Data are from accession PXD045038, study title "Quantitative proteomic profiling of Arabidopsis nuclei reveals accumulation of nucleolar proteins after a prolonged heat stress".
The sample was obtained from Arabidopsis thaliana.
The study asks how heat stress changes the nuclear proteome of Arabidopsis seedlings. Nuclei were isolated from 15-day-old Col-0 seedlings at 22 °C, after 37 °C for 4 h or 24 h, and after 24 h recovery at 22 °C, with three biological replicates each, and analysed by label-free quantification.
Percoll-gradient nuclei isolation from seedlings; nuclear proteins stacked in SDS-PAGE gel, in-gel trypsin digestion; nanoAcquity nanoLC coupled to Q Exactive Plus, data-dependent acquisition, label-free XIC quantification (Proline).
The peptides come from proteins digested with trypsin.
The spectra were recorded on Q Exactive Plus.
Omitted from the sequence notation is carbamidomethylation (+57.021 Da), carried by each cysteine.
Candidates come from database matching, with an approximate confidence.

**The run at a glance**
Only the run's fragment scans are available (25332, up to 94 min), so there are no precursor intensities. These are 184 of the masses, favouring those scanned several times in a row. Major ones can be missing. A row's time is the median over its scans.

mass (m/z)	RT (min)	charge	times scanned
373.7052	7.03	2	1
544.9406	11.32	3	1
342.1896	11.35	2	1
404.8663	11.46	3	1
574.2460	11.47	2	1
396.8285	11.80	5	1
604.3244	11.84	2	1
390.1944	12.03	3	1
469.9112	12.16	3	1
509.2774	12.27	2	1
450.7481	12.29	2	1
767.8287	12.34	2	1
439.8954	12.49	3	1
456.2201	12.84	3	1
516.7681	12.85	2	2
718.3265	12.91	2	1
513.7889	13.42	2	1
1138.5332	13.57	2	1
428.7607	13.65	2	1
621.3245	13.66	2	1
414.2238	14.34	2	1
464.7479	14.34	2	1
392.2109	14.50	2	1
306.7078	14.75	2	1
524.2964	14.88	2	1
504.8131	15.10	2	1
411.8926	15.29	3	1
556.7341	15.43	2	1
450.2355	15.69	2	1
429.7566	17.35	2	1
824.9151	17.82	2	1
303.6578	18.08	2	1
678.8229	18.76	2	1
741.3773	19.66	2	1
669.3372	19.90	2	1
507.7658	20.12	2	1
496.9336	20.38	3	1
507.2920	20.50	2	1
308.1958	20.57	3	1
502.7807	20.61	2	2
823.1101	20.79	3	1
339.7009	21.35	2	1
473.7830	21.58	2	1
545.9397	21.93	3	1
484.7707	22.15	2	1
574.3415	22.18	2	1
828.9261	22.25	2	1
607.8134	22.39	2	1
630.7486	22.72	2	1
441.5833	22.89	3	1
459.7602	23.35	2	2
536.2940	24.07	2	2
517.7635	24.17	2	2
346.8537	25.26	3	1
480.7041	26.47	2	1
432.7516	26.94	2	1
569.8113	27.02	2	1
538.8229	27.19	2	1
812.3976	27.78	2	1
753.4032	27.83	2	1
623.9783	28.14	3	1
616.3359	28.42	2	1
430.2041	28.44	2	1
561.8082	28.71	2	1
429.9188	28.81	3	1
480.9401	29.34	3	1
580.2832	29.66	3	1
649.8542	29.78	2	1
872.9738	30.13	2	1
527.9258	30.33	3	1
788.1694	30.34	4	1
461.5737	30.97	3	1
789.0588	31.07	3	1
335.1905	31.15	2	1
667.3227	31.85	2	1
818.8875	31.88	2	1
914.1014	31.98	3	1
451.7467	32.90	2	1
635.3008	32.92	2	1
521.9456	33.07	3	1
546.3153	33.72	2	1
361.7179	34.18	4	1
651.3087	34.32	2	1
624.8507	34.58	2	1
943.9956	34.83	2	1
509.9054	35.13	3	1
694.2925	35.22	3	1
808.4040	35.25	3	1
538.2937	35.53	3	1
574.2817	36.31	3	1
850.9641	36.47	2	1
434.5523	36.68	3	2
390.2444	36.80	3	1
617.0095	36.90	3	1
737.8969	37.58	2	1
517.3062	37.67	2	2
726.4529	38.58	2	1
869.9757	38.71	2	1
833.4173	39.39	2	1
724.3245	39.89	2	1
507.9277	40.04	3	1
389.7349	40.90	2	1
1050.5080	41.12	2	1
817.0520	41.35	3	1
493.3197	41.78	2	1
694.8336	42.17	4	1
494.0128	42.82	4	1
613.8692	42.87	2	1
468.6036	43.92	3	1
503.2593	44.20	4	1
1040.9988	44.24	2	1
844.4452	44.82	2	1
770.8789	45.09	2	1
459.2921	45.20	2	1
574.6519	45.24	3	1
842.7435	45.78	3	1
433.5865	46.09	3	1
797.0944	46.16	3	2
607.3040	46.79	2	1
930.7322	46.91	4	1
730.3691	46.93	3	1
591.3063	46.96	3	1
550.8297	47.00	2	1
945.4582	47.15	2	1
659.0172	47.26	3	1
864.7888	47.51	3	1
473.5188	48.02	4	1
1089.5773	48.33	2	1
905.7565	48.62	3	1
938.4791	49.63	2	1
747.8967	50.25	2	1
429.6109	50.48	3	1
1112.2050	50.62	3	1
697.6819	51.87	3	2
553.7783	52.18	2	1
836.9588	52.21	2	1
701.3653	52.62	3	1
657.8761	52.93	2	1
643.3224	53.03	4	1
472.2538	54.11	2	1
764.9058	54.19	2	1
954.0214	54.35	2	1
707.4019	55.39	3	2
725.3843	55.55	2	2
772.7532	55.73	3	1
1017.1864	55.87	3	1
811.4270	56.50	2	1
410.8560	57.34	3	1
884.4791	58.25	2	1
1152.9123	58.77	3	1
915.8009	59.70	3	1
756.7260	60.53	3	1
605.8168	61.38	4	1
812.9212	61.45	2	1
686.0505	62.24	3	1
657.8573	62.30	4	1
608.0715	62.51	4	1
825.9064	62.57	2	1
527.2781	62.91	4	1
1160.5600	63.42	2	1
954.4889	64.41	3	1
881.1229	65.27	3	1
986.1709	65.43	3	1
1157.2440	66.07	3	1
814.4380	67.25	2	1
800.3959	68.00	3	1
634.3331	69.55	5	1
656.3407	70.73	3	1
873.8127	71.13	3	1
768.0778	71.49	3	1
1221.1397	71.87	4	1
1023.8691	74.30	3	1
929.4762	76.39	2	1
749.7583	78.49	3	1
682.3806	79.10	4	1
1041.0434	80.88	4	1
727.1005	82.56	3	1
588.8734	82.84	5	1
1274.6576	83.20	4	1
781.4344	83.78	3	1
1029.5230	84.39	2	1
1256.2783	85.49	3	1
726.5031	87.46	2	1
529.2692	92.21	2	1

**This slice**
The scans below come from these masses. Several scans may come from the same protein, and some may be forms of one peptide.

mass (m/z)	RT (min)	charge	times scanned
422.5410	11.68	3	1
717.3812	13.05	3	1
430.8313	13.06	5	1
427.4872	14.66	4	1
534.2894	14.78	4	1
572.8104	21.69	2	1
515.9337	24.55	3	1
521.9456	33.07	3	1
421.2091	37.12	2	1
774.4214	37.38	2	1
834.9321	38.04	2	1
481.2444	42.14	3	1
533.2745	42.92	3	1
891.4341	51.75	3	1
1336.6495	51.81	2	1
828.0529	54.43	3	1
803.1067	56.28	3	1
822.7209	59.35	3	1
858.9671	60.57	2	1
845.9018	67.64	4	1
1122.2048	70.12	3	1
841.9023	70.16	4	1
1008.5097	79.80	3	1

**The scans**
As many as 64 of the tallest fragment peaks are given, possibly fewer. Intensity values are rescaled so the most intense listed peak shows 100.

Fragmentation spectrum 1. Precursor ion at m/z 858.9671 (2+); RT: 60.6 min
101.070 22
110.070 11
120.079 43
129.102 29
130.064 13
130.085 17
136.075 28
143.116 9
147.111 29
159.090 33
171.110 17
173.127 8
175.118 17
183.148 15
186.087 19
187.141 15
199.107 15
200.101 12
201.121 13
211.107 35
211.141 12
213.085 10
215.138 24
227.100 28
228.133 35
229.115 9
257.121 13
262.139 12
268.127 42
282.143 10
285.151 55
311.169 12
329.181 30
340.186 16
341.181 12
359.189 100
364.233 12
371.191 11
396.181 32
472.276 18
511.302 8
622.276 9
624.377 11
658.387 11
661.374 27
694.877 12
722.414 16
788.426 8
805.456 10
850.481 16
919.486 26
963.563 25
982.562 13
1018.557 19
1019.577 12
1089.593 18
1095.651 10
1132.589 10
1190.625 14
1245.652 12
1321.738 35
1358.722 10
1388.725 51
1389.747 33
Proposed peptide: GGLTPTTAVNFALDIAR - 0.99
Peak identities: immonium F = 120.079, y1 = 175.118, b3 = 228.133, b4-H2O = 311.169, b4 = 329.181, y6 = 658.387, y13++ = 694.877, y7-NH3 = 788.426, y7 = 805.456, y8 = 919.486, y9 = 1018.557, y10 = 1089.593

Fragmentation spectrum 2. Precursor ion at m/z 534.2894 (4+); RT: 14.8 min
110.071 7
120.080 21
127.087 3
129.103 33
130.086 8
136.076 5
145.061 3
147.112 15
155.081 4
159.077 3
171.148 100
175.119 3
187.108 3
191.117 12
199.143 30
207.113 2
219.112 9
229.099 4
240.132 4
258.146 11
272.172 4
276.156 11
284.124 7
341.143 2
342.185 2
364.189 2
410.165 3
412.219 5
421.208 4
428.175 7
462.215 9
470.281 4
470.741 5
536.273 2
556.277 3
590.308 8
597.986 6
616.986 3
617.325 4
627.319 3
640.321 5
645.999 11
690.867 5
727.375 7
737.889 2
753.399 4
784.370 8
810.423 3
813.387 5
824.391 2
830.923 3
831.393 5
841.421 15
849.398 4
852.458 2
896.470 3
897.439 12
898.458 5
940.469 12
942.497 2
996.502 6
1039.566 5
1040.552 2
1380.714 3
Proposed peptide: VVSGPGEKPMIVVNHKGEEK - 0.99
Peak identities: immonium H = 110.071, int. GP-CO = 127.087, y1-H2O = 129.103, y1-NH3 = 130.086, int. SG = 145.061, y1 = 147.112, int. GP = 155.081, a2 = 171.148, int. VS = 187.108, b2 = 199.143, int. PM = 229.099, y2-H2O = 258.146, y2 = 276.156, int. PGE = 284.124, int. GPGE = 341.143, int. PMI = 342.185, y6++ = 364.189, int. PGEK = 412.219, y7++ = 421.208, y4 = 462.215, int. KPMI = 470.281, y8++ = 470.741, y5 = 590.308, y16+++ = 597.986, y17+++ = 616.986, y17+++ M+1 = 617.325, y18+++ = 645.999, y12++ = 690.867, y6 = 727.375, y14-H2O++ = 810.423, y7-NH3 = 824.391, y7 = 841.421, y16++ = 896.470, y8 = 940.469, y9 = 1039.566, y12 = 1380.714

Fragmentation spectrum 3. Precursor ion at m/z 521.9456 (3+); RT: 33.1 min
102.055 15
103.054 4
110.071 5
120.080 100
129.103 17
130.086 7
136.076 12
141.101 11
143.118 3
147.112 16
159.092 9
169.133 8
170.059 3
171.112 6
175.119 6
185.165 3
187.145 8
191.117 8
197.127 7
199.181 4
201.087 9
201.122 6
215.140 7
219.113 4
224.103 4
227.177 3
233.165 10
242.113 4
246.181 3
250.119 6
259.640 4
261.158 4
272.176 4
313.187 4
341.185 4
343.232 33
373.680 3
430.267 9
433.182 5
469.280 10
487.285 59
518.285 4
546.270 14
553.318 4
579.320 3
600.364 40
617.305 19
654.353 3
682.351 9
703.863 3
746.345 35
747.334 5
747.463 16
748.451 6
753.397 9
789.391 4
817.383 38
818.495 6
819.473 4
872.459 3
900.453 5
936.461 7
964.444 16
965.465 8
Proposed peptide: M(ox)REIAEAFLGSPVK - 0.99
Peak identities: immonium E = 102.055, immonium F = 120.080, y1-H2O = 129.103, y1-NH3 = 130.086, int. LG-CO = 143.118, y1 = 147.112, int. PV-CO = 169.133, int. LG = 171.112, int. AF-CO = 191.117, int. PV = 197.127, int. AE = 201.087, int. AF = 219.113, int. GSP-H2O = 224.103, int. FL-CO = 233.165, int. GSP = 242.113, y2 = 246.181, int. FL = 261.158, y3 = 343.232, b6++ = 373.680, y4 = 430.267, b3 = 433.182, y5-H2O = 469.280, y5 = 487.285, b4 = 546.270, y6 = 600.364, b5 = 617.305, b6-CH4SO = 682.351, b6 = 746.345, a7 = 789.391, b7 = 817.383, b8-CH4SO = 900.453, a8 = 936.461, b8 = 964.444

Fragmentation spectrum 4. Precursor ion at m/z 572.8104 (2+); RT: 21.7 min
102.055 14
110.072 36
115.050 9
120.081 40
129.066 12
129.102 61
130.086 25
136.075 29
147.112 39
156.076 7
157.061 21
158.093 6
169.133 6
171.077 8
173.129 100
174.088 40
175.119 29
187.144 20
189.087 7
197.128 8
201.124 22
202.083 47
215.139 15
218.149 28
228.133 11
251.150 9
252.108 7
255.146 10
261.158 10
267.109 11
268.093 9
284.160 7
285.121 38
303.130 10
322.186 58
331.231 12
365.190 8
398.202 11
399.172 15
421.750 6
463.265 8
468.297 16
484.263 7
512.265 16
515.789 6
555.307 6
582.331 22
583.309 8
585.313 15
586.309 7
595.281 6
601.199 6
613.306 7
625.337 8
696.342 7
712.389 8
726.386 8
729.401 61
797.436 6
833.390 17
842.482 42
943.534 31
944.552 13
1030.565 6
Proposed peptide: NSTLFNHLAK - 0.99
Peak identities: immonium H = 110.072, immonium F = 120.081, y1-H2O = 129.102, y1-NH3 = 130.086, y1 = 147.112, int. ST-H2O = 171.077, a2 = 174.088, int. TL-CO = 187.144, int. ST = 189.087, int. TL-H2O = 197.128, y2-NH3 = 201.124, b2 = 202.083, int. TL = 215.139, y2 = 218.149, int. HL = 251.150, int. NH = 252.108, int. LF = 261.158, b3-H2O = 285.121, b3 = 303.130, int. HLA = 322.186, y3 = 331.231, int. NHL = 365.190, b4-H2O = 398.202, y7++ = 421.750, y8-H2O++ = 463.265, y4 = 468.297, y9++ = 515.789, y5 = 582.331, y6-NH3 = 712.389, y6 = 729.401, y7 = 842.482, y8 = 943.534, y9 = 1030.565

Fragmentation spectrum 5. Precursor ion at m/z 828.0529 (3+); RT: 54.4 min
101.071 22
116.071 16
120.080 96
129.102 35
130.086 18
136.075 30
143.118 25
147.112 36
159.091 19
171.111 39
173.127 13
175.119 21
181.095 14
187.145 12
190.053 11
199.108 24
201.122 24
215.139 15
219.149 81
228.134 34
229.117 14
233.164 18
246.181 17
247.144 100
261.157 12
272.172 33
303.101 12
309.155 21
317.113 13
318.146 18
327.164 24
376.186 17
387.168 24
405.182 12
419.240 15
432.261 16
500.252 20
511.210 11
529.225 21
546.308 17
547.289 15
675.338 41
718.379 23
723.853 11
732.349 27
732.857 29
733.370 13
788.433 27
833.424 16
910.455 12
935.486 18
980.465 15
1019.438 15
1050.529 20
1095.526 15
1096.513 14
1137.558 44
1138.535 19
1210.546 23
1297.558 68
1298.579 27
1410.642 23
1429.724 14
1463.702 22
Proposed peptide: GLM(ox)SIEDDAAPTQSDFIENWVK - 0.99
Peak identities: immonium Q = 101.071, immonium F = 120.080, y1-H2O = 129.102, y1-NH3 = 130.086, a2 = 143.118, y1 = 147.112, immonium W = 159.091, b2 = 171.111, y2 = 246.181, int. PTQ-H2O = 309.155, b3 = 318.146, int. PTQ = 327.164, int. DFI = 376.186, b4-H2O = 387.168, b4 = 405.182, y3 = 432.261, b5-H2O = 500.252, int. PTQSD = 529.225, y4 = 546.308, y5 = 675.338, y12-NH3++ = 723.853, y12++ = 732.349, y12++ M+1 = 732.857, y6 = 788.433, y7 = 935.486, b10 = 1019.438, y8 = 1050.529, y9 = 1137.558, y12 = 1463.702

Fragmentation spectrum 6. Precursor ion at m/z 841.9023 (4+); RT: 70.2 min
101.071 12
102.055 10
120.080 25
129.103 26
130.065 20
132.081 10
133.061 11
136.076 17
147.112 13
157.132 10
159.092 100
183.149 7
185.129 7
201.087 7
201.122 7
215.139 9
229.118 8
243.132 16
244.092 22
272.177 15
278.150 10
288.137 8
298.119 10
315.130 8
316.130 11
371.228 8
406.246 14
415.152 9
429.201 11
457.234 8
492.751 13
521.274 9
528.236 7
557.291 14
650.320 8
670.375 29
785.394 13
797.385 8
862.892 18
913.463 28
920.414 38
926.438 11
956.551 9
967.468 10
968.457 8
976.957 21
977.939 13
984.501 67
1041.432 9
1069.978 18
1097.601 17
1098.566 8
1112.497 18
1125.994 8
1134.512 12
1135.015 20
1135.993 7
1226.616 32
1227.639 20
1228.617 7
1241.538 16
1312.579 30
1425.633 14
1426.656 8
Proposed peptide: KIEDAIDQAIEWLDGNQLAEADEFEDKMK - 0.99
Peak identities: immonium Q = 101.071, immonium E = 102.055, immonium F = 120.080, y1-H2O = 129.103, y1 = 147.112, int. AI-CO = 157.132, immonium W = 159.092, int. AI = 185.129, int. AE = 201.087, int. ID-CO = 201.122, int. IE-CO = 215.139, int. ID = 229.118, int. IE = 243.132, int. DQ = 244.092, y2 = 278.150, int. EW-H2O = 298.119, int. DQA = 315.130, int. EW = 316.130, b3 = 371.228, y3 = 406.246, int. IEDA = 429.201, b8++ = 457.234, b9++ = 492.751, y4 = 521.274, b5 = 557.291, y5 = 650.320, b6 = 670.375, b7 = 785.394, y6 = 797.385, y15++ = 862.892, b8 = 913.463, y16++ = 920.414, y7 = 926.438, b9-NH3 = 967.468, y17++ = 976.957, b9 = 984.501, y18++ = 1069.978, b10 = 1097.601, y9 = 1112.497, y19-NH3++ = 1125.994, y19++ = 1134.512, y19++ M+1 = 1135.015, b11 = 1226.616, y10 = 1241.538, y11 = 1312.579, y12 = 1425.633

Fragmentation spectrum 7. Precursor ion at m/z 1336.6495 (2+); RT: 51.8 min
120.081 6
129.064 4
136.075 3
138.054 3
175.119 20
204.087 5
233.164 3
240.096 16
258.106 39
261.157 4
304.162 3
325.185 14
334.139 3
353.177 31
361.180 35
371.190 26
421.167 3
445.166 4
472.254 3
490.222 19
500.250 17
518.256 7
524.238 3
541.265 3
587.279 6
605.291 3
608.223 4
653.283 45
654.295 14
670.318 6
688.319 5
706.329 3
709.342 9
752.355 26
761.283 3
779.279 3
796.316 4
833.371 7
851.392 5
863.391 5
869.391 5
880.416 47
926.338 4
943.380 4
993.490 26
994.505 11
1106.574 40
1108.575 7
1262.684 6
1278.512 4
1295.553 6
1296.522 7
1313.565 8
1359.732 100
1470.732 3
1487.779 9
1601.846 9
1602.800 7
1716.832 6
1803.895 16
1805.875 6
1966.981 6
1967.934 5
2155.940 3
Proposed peptide: EQIFSTYSDNQPGVLIQVYEGER - 0.99
Peak identities: immonium F = 120.081, immonium Y = 136.075, y1 = 175.119, int. IF-CO = 233.164, b2-H2O = 240.096, b2 = 258.106, int. IF = 261.157, y2 = 304.162, b3-H2O = 353.177, y3 = 361.180, b3 = 371.190, int. SDNQ = 445.166, y4 = 490.222, b4-H2O = 500.250, b4 = 518.256, b5-H2O = 587.279, b5 = 605.291, y5 = 653.283, b6-H2O = 688.319, b6 = 706.329, y6 = 752.355, b7-H2O = 851.392, y7-NH3 = 863.391, b7 = 869.391, y7 = 880.416, y8 = 993.490, y9 = 1106.574, y11 = 1262.684, b11-H2O = 1295.553, b11-NH3 = 1296.522, b11 = 1313.565, y12 = 1359.732, y13-NH3 = 1470.732, y13 = 1487.779, y14 = 1601.846, y15 = 1716.832, y16 = 1803.895, y17 = 1966.981

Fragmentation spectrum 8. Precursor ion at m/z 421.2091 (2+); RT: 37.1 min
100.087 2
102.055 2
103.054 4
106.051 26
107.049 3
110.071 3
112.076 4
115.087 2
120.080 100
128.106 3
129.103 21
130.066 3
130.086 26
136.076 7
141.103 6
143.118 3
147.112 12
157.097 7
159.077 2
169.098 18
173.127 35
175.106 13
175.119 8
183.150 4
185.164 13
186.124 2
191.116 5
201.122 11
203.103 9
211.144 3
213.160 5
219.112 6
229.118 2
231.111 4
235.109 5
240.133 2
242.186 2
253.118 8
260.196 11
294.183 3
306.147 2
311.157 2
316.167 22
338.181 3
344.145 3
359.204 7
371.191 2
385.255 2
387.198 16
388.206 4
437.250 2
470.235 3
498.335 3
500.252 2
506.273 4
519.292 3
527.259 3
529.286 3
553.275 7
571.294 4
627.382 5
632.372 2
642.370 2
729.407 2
Proposed peptide: TTPAFAFS - 0.99
Peak identities: y1 = 106.051, immonium F = 120.080, a2 = 175.106, b2 = 203.103, y2-H2O = 235.109, y2 = 253.118, y3-H2O = 306.147, int. PAF = 316.167, b4 = 371.191, b5-H2O = 500.252, b6-H2O = 571.294

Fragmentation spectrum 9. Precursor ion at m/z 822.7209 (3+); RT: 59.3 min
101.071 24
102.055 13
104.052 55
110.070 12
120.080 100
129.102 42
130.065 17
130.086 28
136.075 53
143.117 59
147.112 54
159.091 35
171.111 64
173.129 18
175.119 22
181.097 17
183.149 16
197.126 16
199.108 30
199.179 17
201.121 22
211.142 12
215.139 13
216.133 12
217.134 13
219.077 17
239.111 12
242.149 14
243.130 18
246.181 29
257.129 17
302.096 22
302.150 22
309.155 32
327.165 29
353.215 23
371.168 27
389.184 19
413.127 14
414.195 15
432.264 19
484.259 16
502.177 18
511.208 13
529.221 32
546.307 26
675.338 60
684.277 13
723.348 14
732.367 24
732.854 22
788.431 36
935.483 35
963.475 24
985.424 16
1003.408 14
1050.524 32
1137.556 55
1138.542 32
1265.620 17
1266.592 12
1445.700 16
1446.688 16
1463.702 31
Compared with scan 5, this peptide measures about 16.00 Da lighter. Recurring here: that scan's y3, y4, y5, y6, y7, y8, y9 and y12. Moved by the same mass: scan 5's b3 to 302.150, b4 to 389.184.
Proposed peptide: GLMSIEDDAAPTQSDFIENWVK - 0.99
Peak identities: immonium Q = 101.071, immonium E = 102.055, immonium M = 104.052, immonium F = 120.080, y1-H2O = 129.102, y1-NH3 = 130.086, a2 = 143.117, y1 = 147.112, immonium W = 159.091, b2 = 171.111, int. SI-CO = 173.129, int. PT-H2O = 181.097, int. PT = 199.108, int. SI = 201.121, int. MS = 219.077, y2 = 246.181, int. DDA = 302.096, b3 = 302.150, int. PTQ-H2O = 309.155, int. PTQ = 327.165, b4-H2O = 371.168, b4 = 389.184, int. PTQS = 414.195, y3 = 432.264, b5-H2O = 484.259, int. PTQSD = 529.221, y4 = 546.307, y5 = 675.338, y12-H2O++ = 723.348, y12++ = 732.367, y6 = 788.431, y7 = 935.483, b10-H2O = 985.424, y8 = 1050.524, y9 = 1137.556, y10 = 1265.620, y12-H2O = 1445.700, y12-NH3 = 1446.688, y12 = 1463.702

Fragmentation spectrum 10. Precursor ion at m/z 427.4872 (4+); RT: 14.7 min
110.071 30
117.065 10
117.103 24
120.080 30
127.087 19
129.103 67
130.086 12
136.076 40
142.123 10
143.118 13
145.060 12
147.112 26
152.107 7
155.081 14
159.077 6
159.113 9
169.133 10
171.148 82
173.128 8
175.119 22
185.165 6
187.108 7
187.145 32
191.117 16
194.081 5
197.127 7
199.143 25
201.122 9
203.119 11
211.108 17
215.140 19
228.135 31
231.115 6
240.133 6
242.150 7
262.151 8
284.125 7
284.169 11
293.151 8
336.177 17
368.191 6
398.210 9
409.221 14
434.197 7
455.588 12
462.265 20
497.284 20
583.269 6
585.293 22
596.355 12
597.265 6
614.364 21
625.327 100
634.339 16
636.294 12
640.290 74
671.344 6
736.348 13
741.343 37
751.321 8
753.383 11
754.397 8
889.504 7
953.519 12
Compared with scan 2, this peptide measures about 427.21 Da lighter. The peaks in common include scan 2's b2 and y1. Shifted by that mass, divided by the ion's charge: that scan's y12 to 953.519 (y8 here), y16+++ to 455.588 (y12+++ here).
Proposed peptide: VVSGPGEKPM(ox)IVVNHK - 0.99
Peak identities: immonium H = 110.071, y1-H2O = 129.103, y1-NH3 = 130.086, y1 = 147.112, a2 = 171.148, b2 = 199.143, int. PGE = 284.125, y2 = 284.169, y3 = 398.210, y12+++ = 455.588, y4 = 497.284, y5 = 596.355, y11-H2O++ = 625.327, y11++ = 634.339, b8 = 754.397, y8 = 953.519

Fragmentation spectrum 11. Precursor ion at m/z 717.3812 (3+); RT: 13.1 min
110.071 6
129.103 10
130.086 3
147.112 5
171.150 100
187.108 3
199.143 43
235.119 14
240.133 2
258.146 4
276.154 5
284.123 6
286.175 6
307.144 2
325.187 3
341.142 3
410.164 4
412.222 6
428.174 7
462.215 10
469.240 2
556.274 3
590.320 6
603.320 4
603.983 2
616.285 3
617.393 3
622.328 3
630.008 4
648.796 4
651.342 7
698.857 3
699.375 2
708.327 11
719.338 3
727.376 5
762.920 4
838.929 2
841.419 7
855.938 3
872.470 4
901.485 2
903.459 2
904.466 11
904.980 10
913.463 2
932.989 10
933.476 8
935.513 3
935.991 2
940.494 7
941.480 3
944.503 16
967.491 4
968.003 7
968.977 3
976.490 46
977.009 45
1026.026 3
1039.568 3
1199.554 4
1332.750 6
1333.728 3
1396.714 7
Compared with scan 2, the neutral mass is about 15.99 Da heavier. Recurring here: scan 2's b2, y1, y2, y4, y5, y6, y7 and y9. Moved by the same mass, divided by the ion's charge: that scan's y12 to 1396.714, y12++ to 698.857, y16++ to 904.466.
Proposed peptide: VVSGPGEKPM(ox)IVVNHKGEEK - 0.99
Peak identities: immonium H = 110.071, y1-H2O = 129.103, y1-NH3 = 130.086, y1 = 147.112, a2 = 171.150, int. VS = 187.108, b2 = 199.143, y2-H2O = 258.146, y2 = 276.154, int. PGE = 284.123, b3 = 286.175, b4-H2O = 325.187, int. GPGE = 341.142, y4 = 462.215, y5 = 590.320, y12++ = 698.857, y6 = 727.376, y13++ = 762.920, y7 = 841.419, y15++ = 855.938, y16-CH4SO++ = 872.470, y16++ = 904.466, y17++ = 932.989, y8 = 940.494, y18-H2O++ = 967.491, y18-NH3++ = 968.003, y18++ = 976.490, y19++ = 1026.026, y9 = 1039.568, y12 = 1396.714

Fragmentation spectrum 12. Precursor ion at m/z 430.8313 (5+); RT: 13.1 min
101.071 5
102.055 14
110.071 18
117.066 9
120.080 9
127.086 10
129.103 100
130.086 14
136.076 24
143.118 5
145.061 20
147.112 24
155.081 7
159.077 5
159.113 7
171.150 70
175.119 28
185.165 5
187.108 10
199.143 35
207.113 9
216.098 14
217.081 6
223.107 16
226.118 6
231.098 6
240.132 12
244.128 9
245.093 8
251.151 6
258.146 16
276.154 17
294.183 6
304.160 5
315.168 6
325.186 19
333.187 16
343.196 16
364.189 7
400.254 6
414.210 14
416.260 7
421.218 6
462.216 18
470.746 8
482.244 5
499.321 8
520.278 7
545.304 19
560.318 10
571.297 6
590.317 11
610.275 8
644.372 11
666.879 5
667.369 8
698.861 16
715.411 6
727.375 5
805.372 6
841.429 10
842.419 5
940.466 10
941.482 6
Same neutral mass as scan 11, in a different charge state and at about the same time. Shared peaks include scan 11's b2, y1, y2, y4, y5, y6, y7 and y12++.
Proposed peptide: VVSGPGEKPM(ox)IVVNHKGEEK - 0.99
Peak identities: immonium E = 102.055, immonium H = 110.071, y1-H2O = 129.103, y1-NH3 = 130.086, y1 = 147.112, a2 = 171.150, b2 = 199.143, int. VSG-H2O = 226.118, int. VSG = 244.128, y2-H2O = 258.146, y2 = 276.154, int. GEK = 315.168, b4-H2O = 325.186, b4 = 343.196, y6++ = 364.189, y7++ = 421.218, y4 = 462.216, y8++ = 470.746, y9++ = 520.278, y5 = 590.317, y12++ = 698.861, y6 = 727.375, y7 = 841.429, y8 = 940.466

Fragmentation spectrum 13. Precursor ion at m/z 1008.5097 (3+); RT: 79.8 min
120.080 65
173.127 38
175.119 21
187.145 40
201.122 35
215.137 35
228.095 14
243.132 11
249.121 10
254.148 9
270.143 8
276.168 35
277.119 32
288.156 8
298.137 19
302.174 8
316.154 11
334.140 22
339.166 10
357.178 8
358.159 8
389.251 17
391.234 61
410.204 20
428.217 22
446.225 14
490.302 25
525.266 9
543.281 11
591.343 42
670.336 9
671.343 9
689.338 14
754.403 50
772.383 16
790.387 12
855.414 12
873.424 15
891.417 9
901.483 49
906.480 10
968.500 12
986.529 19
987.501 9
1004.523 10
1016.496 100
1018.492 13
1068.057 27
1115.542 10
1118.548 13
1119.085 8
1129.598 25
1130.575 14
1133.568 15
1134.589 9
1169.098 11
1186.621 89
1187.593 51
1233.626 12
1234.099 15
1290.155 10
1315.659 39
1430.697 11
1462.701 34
Proposed peptide: TLSSTAQTTIEIDSLFEGIDFYTTITR - 0.99
Peak identities: immonium F = 120.080, int. LS-CO = 173.127, y1 = 175.119, a2 = 187.145, int. LS = 201.122, b2 = 215.137, int. IE = 243.132, int. LSS-H2O = 270.143, y2 = 276.168, int. FE = 277.119, int. LSS = 288.156, b3 = 302.174, int. FEG = 334.140, int. EID = 358.159, y3 = 389.251, y4 = 490.302, b6-H2O = 543.281, y5 = 591.343, b7-H2O = 671.343, b7 = 689.338, y6 = 754.403, b8-H2O = 772.383, b8 = 790.387, b9-H2O = 873.424, y7 = 901.483, b10-H2O = 986.529, b10-NH3 = 987.501, b10 = 1004.523, y8 = 1016.496, b11-H2O = 1115.542, y9 = 1129.598, b11 = 1133.568, y10 = 1186.621, y11 = 1315.659, b14-H2O = 1430.697, y12 = 1462.701

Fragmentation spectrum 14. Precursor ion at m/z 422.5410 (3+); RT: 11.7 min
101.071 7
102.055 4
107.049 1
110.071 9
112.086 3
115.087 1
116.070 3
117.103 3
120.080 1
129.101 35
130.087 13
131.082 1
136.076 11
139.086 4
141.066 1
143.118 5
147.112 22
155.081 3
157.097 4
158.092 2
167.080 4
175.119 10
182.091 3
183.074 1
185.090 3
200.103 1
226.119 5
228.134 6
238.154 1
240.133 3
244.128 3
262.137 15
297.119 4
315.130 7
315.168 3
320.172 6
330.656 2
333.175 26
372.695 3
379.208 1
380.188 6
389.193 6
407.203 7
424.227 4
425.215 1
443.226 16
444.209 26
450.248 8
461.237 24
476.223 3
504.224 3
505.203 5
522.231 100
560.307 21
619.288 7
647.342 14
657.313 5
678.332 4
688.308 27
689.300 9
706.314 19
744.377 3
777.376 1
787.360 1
Proposed peptide: RYSDPSVQADK - 0.99
Peak identities: immonium Q = 101.071, immonium R-NH3 = 112.086, y1-H2O = 129.101, y1-NH3 = 130.087, immonium Y = 136.076, y1 = 147.112, int. PS-CO = 157.097, int. PS-H2O = 167.080, int. PS = 185.090, int. QA = 200.103, int. VQ = 228.134, y2-H2O = 244.128, y2 = 262.137, int. QAD = 315.130, y3-H2O = 315.168, b2 = 320.172, y3 = 333.175, y7++ = 372.695, a3 = 379.208, b3-H2O = 389.193, b3 = 407.203, y4-H2O = 443.226, y4-NH3 = 444.209, y4 = 461.237, b4-H2O = 504.224, b4-NH3 = 505.203, b4 = 522.231, y5 = 560.307, b5 = 619.288, y6 = 647.342, b6-H2O = 688.308, b6-NH3 = 689.300, b6 = 706.314, y7 = 744.377, b7-H2O = 787.360

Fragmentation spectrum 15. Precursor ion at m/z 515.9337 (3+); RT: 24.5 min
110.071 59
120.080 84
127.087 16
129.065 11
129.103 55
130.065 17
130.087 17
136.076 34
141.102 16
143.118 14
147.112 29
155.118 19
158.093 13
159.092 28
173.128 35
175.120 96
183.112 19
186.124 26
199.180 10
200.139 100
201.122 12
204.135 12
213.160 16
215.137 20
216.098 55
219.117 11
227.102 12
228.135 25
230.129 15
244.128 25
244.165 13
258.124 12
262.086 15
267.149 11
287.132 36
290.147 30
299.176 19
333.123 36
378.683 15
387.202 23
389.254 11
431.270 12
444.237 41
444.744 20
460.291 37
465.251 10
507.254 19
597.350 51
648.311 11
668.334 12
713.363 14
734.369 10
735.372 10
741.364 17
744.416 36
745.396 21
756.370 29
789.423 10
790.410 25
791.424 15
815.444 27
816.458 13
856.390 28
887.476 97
Proposed peptide: NIANM(ox)VPPFDQKR - 0.99
Peak identities: immonium F = 120.080, y1-NH3 = 158.093, y1 = 175.120, a2 = 200.139, b2 = 228.135, b3 = 299.176, int. ANM(ox) = 333.123, y6-NH3++ = 387.202, y3 = 431.270, y7++ = 444.237, int. PPFDQK = 713.363, b7 = 756.370, b8-CH4SO = 789.423, y6 = 790.410, y7 = 887.476

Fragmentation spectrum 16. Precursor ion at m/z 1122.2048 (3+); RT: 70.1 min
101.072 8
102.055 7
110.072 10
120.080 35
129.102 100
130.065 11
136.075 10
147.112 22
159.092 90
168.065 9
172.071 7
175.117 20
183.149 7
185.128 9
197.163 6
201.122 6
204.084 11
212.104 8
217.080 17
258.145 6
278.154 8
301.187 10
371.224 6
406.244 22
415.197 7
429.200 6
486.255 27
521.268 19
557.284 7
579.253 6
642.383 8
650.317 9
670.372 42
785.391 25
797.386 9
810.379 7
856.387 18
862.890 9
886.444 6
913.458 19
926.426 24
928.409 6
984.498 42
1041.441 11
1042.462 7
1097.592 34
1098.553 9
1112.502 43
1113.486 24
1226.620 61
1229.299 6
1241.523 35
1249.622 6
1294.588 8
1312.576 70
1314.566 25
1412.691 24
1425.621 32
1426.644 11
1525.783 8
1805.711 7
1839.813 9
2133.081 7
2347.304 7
Same neutral mass as scan 6, at another charge and at about the same time. Shared peaks include scan 6's y4, y5, y6, y7, y9, y10, y11 and y15++.
Proposed peptide: KIEDAIDQAIEWLDGNQLAEADEFEDKMK - 0.99
Peak identities: immonium Q = 101.072, immonium E = 102.055, immonium F = 120.080, y1-H2O = 129.102, y1 = 147.112, immonium W = 159.092, int. GN = 172.071, int. AI = 185.128, y2 = 278.154, b3 = 371.224, y3 = 406.244, int. WLD = 415.197, b4 = 486.255, y4 = 521.268, b5 = 557.284, a6 = 642.383, y5 = 650.317, b6 = 670.372, b7 = 785.391, y6 = 797.386, y15++ = 862.890, b8 = 913.458, y7 = 926.426, b9 = 984.498, y8 = 1041.441, b10 = 1097.592, y9 = 1112.502, b11 = 1226.620, y10 = 1241.523, y11-H2O = 1294.588, y11 = 1312.576, b12 = 1412.691, b13 = 1525.783, y16 = 1839.813

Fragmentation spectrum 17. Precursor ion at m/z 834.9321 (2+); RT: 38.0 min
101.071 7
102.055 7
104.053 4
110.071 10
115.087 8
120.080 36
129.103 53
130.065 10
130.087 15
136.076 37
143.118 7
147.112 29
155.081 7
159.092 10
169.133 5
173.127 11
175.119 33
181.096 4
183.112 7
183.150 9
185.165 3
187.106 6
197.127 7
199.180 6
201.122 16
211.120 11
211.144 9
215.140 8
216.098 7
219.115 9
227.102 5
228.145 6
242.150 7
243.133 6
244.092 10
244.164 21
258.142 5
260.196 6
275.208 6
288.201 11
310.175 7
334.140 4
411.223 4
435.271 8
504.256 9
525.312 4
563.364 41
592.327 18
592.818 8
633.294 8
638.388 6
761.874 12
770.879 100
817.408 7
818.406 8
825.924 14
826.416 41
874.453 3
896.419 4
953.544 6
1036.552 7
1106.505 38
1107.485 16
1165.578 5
Proposed peptide: ARFEELNMDLFRK - 0.90
Peak identities: immonium E = 102.055, immonium M = 104.053, immonium F = 120.080, y1-H2O = 129.103, y1-NH3 = 130.087, y1 = 147.112, b2-NH3 = 211.120, b2 = 228.145, b4 = 504.256, y4 = 563.364, b5 = 633.294, b12++ = 761.874, prec-H2O++ = 825.924, prec-NH3++ = 826.416, y8 = 1036.552

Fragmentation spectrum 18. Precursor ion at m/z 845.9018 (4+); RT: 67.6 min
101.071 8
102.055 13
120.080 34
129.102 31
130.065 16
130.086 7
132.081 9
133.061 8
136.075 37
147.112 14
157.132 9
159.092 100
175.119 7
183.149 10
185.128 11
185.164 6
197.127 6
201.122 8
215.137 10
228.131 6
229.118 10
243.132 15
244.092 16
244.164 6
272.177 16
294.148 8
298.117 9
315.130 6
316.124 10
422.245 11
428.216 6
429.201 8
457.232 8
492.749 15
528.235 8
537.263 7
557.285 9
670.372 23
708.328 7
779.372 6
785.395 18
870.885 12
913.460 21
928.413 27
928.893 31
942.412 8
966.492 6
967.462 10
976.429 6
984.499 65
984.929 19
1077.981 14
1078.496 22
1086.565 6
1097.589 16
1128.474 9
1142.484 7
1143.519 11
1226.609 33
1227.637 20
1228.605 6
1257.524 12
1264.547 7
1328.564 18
Relative to scan 16, this peptide measures about 15.99 Da heavier. Shared peaks include that scan's b5, b6, b7, b8, b9, b10, b11 and y1. Shifted by that mass: that scan's y2 to 294.148, y4 to 537.263, y7 to 942.412, y9 to 1128.474, y10 to 1257.524.
Proposed peptide: KIEDAIDQAIEWLDGNQLAEADEFEDKM(ox)K - 0.99
Peak identities: immonium Q = 101.071, immonium E = 102.055, immonium F = 120.080, y1-H2O = 129.102, y1-NH3 = 130.086, y1 = 147.112, int. AI-CO = 157.132, immonium W = 159.092, int. AI = 185.128, int. ID-CO = 201.122, int. IE-CO = 215.137, int. ID = 229.118, int. IE = 243.132, int. DQ = 244.092, y2 = 294.148, int. EW-H2O = 298.117, int. DQA = 315.130, int. EW = 316.124, y3 = 422.245, b8++ = 457.232, b9++ = 492.749, y4 = 537.263, b5 = 557.285, b6 = 670.372, b7 = 785.395, y15++ = 870.885, b8 = 913.460, y16++ = 928.413, y7 = 942.412, b9-H2O = 966.492, b9-NH3 = 967.462, y17-NH3++ = 976.429, b9 = 984.499, y17++ = 984.929, y18++ = 1077.981, b10 = 1097.589, y9 = 1128.474, y19++ = 1142.484, b11 = 1226.609, y10 = 1257.524, y11 = 1328.564

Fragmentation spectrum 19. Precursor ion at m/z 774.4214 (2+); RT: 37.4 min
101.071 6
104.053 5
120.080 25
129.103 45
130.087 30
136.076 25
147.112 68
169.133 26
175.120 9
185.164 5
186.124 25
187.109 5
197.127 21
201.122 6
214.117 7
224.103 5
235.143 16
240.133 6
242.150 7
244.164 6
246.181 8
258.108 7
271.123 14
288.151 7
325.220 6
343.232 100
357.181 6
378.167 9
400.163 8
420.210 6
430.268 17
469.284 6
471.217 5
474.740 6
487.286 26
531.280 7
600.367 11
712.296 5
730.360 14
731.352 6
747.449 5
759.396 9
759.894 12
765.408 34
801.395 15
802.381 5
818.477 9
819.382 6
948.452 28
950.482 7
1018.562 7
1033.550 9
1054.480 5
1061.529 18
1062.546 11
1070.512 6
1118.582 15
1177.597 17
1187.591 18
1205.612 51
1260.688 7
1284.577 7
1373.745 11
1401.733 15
Compared with scan 3, the neutral mass is about 15.99 Da lighter. The peaks in common include that scan's y1, y2, y3, y4, y5 and y6. Moved by the same mass: that scan's b6 to 730.360, b7 to 801.395, b8 to 948.452.
Proposed peptide: MREIAEAFLGSPVK - 0.99
Peak identities: immonium M = 104.053, immonium F = 120.080, y1-H2O = 129.103, y1-NH3 = 130.087, y1 = 147.112, int. PV-CO = 169.133, int. PV = 197.127, y2 = 246.181, b2-NH3 = 271.123, b2 = 288.151, y3 = 343.232, b3-NH3 = 400.163, y4 = 430.268, y5-H2O = 469.284, b8++ = 474.740, y5 = 487.286, b9++ = 531.280, y6 = 600.367, b6 = 730.360, y7 = 747.449, prec-H2O++ = 765.408, b7 = 801.395, y8 = 818.477, b8 = 948.452, y10 = 1018.562, a9 = 1033.550, b9 = 1061.529, b10 = 1118.582, b11-H2O = 1187.591, b11 = 1205.612, y12 = 1260.688, b13 = 1401.733

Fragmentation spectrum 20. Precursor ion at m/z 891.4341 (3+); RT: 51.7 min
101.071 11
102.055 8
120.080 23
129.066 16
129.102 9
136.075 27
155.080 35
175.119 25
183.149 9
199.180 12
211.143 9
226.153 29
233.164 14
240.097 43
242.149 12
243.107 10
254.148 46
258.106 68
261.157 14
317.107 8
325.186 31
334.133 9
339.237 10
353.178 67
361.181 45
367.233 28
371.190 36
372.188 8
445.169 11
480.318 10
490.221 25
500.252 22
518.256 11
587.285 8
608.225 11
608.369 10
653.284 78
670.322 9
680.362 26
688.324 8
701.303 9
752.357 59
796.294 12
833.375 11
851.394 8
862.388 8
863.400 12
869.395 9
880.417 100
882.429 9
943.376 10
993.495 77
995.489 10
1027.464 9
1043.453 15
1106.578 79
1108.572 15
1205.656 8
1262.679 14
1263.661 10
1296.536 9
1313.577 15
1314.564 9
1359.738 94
Same neutral mass as scan 7, in a different charge state and at about the same time. The peaks in common include that scan's y4, y5, y6, y7, y8, y9, y11 and y12.
Proposed peptide: EQIFSTYSDNQPGVLIQVYEGER - 0.99
Peak identities: immonium Q = 101.071, a1 = 102.055, immonium F = 120.080, immonium Y = 136.075, int. PG = 155.080, y1 = 175.119, int. IF-CO = 233.164, b2-H2O = 240.097, int. QI = 242.149, int. NQ = 243.107, int. PGV = 254.148, b2 = 258.106, int. IF = 261.157, int. SDN = 317.107, b3-H2O = 353.178, y3 = 361.181, int. PGVL = 367.233, b3 = 371.190, int. SDNQ = 445.169, int. PGVLI = 480.318, y4 = 490.221, b4-H2O = 500.252, b4 = 518.256, b5-H2O = 587.285, y5 = 653.284, y12++ = 680.362, b6-H2O = 688.324, y6 = 752.357, b7-H2O = 851.394, y7-H2O = 862.388, y7-NH3 = 863.400, b7 = 869.395, y7 = 880.417, y8 = 993.495, y9 = 1106.578, y10 = 1205.656, y11 = 1262.679, b11-NH3 = 1296.536, b11 = 1313.577, y12 = 1359.738

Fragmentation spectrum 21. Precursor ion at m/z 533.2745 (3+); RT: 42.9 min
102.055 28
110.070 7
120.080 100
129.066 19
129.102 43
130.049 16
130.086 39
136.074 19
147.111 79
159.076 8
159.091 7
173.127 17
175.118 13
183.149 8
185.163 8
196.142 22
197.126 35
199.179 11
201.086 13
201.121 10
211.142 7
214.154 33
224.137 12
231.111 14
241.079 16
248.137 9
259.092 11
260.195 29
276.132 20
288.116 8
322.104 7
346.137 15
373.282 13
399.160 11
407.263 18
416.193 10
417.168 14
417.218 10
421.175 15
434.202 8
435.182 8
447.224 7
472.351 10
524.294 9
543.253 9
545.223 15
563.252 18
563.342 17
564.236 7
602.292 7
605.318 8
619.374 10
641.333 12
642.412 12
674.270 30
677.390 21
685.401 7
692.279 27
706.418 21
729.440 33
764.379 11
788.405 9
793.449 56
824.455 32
Proposed peptide: QFSAEEISSM(ox)VLIK - 0.99
Peak identities: immonium E = 102.055, immonium F = 120.080, y1-H2O = 129.102, y1-NH3 = 130.086, y1 = 147.111, int. SA = 159.076, int. IS-CO = 173.127, int. AE = 201.086, int. IS = 201.121, int. EE-H2O = 241.079, a2 = 248.137, int. EE = 259.092, y2 = 260.195, b2 = 276.132, int. SAE = 288.116, int. SSM(ox) = 322.104, b3-NH3 = 346.137, y3 = 373.282, b4-H2O = 416.193, int. SSM(ox)V = 421.175, b4 = 434.202, int. SM(ox)VL = 447.224, y4 = 472.351, b5 = 563.252, y5 = 619.374, y6-CH4SO = 642.412, b6-H2O = 674.270, b6 = 692.279, y6 = 706.418, y7 = 793.449

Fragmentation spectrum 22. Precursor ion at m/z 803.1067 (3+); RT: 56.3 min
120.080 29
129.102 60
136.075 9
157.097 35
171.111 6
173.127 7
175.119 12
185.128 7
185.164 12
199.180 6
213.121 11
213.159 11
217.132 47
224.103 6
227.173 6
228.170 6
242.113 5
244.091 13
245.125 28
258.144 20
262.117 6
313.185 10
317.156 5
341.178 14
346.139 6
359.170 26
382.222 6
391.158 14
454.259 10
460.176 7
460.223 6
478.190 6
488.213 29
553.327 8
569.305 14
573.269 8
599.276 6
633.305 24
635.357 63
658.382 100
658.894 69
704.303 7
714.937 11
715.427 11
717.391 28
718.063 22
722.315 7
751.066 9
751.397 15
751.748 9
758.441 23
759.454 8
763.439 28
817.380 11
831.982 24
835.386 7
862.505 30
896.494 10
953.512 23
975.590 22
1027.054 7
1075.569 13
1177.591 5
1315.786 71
Proposed peptide: GVTPFNEFSIPSGVIVKPYVTR - 0.99
Peak identities: immonium F = 120.080, a2 = 129.102, immonium Y = 136.075, b2 = 157.097, y1 = 175.119, int. VI-CO = 185.164, int. VI = 213.159, int. PF-CO = 217.132, int. PSG-H2O = 224.103, int. VK = 228.170, int. PSG = 242.113, int. NE = 244.091, int. PF = 245.125, b3 = 258.144, int. FN = 262.117, int. PSGV = 341.178, int. PFN = 359.170, y6++ = 382.222, int. FNE = 391.158, int. PSGVI = 454.259, int. NEFS = 478.190, int. PFNE = 488.213, int. PSGVIV = 553.327, b6-NH3 = 599.276, y5 = 635.357, y12++ = 658.382, y13++ = 714.937, y19+++ = 717.391, y20+++ = 751.066, y20+++ M+1 = 751.397, y14++ = 758.441, y6 = 763.439, y15++ = 831.982, y7 = 862.505, y16++ = 896.494, y17++ = 953.512, y8 = 975.590, y18++ = 1027.054, y19++ = 1075.569, y12 = 1315.786

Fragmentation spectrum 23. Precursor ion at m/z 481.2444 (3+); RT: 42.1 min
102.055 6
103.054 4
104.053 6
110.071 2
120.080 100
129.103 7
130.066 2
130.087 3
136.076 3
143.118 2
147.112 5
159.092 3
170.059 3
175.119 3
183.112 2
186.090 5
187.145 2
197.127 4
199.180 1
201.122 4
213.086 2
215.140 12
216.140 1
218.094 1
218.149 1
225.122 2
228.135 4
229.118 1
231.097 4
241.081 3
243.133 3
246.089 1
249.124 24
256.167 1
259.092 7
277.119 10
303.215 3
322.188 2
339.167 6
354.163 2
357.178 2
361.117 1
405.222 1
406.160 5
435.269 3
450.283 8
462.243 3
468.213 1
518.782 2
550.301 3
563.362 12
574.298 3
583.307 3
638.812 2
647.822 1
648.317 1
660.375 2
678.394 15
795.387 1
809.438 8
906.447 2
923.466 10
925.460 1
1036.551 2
Relative to scan 17, this peptide measures about 227.14 Da lighter. Shared peaks include that scan's y1, y4 and y8. Shifted by that mass, divided by the ion's charge: that scan's b4 to 277.119 (b2 here), b5 to 406.160 (b3 here), b12++ to 648.317 (b10++ here).
Proposed peptide: FEELNMDLFRK - 0.99
Peak identities: immonium E = 102.055, immonium M = 104.053, immonium F = 120.080, y1-H2O = 129.103, y1-NH3 = 130.087, y1 = 147.112, int. DL-CO = 201.122, int. EL-CO = 215.140, int. NM-CO = 218.094, int. EL-H2O = 225.122, int. LN = 228.135, int. DL = 229.118, int. EE-CO = 231.097, int. EE-H2O = 241.081, int. EL = 243.133, int. NM = 246.089, a2 = 249.124, int. EE = 259.092, b2 = 277.119, y2 = 303.215, int. ELN-H2O = 339.167, int. ELN = 357.178, int. NMD = 361.117, y6++ = 405.222, b3 = 406.160, y3 = 450.283, y7++ = 462.243, y8++ = 518.782, y4 = 563.362, y9-H2O++ = 574.298, y9++ = 583.307, y10-H2O++ = 638.812, y10++ = 647.822, b10++ = 648.317, y5-H2O = 660.375, y5 = 678.394, y6 = 809.438, y7-NH3 = 906.447, y7 = 923.466, y8 = 1036.551

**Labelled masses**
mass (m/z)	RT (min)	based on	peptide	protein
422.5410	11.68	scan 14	RYSDPSVQADK	HSP70-4
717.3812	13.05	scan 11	VVSGPGEKPM(ox)IVVNHKGEEK	HSP70-4
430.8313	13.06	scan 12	VVSGPGEKPM(ox)IVVNHKGEEK	HSP70-4
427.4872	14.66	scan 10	VVSGPGEKPM(ox)IVVNHK	HSP70-4
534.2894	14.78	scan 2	VVSGPGEKPMIVVNHKGEEK	HSP70-4
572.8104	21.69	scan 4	NSTLFNHLAK	BCA4
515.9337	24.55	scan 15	NIANM(ox)VPPFDQKR	BCA4
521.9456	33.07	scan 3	M(ox)REIAEAFLGSPVK	HSP70-4
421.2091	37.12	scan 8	TTPAFAFS	BCA4
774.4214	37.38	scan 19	MREIAEAFLGSPVK	HSP70-4
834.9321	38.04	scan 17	ARFEELNMDLFRK	HSP70-4 (or a close relative)
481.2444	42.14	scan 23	FEELNMDLFRK	HSP70-4 (or a close relative)
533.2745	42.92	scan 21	QFSAEEISSM(ox)VLIK	HSP70-4
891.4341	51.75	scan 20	EQIFSTYSDNQPGVLIQVYEGER	HSP70-4
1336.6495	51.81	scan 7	EQIFSTYSDNQPGVLIQVYEGER	HSP70-4
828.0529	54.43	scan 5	GLM(ox)SIEDDAAPTQSDFIENWVK	BCA4
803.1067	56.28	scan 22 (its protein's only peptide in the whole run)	GVTPFNEFSIPSGVIVKPYVTR	hypothetical protein (A0A384L8P4) (rests on one peptide)
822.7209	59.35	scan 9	GLMSIEDDAAPTQSDFIENWVK	BCA4
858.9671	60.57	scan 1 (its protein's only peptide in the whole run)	GGLTPTTAVNFALDIAR	VIK (rests on one peptide)
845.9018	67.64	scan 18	KIEDAIDQAIEWLDGNQLAEADEFEDKM(ox)K	HSP70-4
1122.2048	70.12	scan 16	KIEDAIDQAIEWLDGNQLAEADEFEDKMK	HSP70-4
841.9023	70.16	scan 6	KIEDAIDQAIEWLDGNQLAEADEFEDKMK	HSP70-4
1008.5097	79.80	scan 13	TLSSTAQTTIEIDSLFEGIDFYTTITR	HSP70-4

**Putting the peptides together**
- Scans 2, 3, 6, 7, 10, 11, 12, 13, 14, 16, 17, 18, 19, 20, 21 and 23: 10 peptides of Heat shock 70 kDa protein 4 (HSP70-4, Q9LHA8). These scans cover residues 80-90, 97-144, 279-318, 431-453 and 575-603 of its 650 residues. 2 of the peptides could also come from a close relative.
- Scans 4, 5, 8, 9 and 15: 4 peptides of Beta carbonic anhydrase 4 (BCA4, Q94CE4). These scans cover residues 89-98, 132-144, 177-198 and 273-280 of its 280 residues.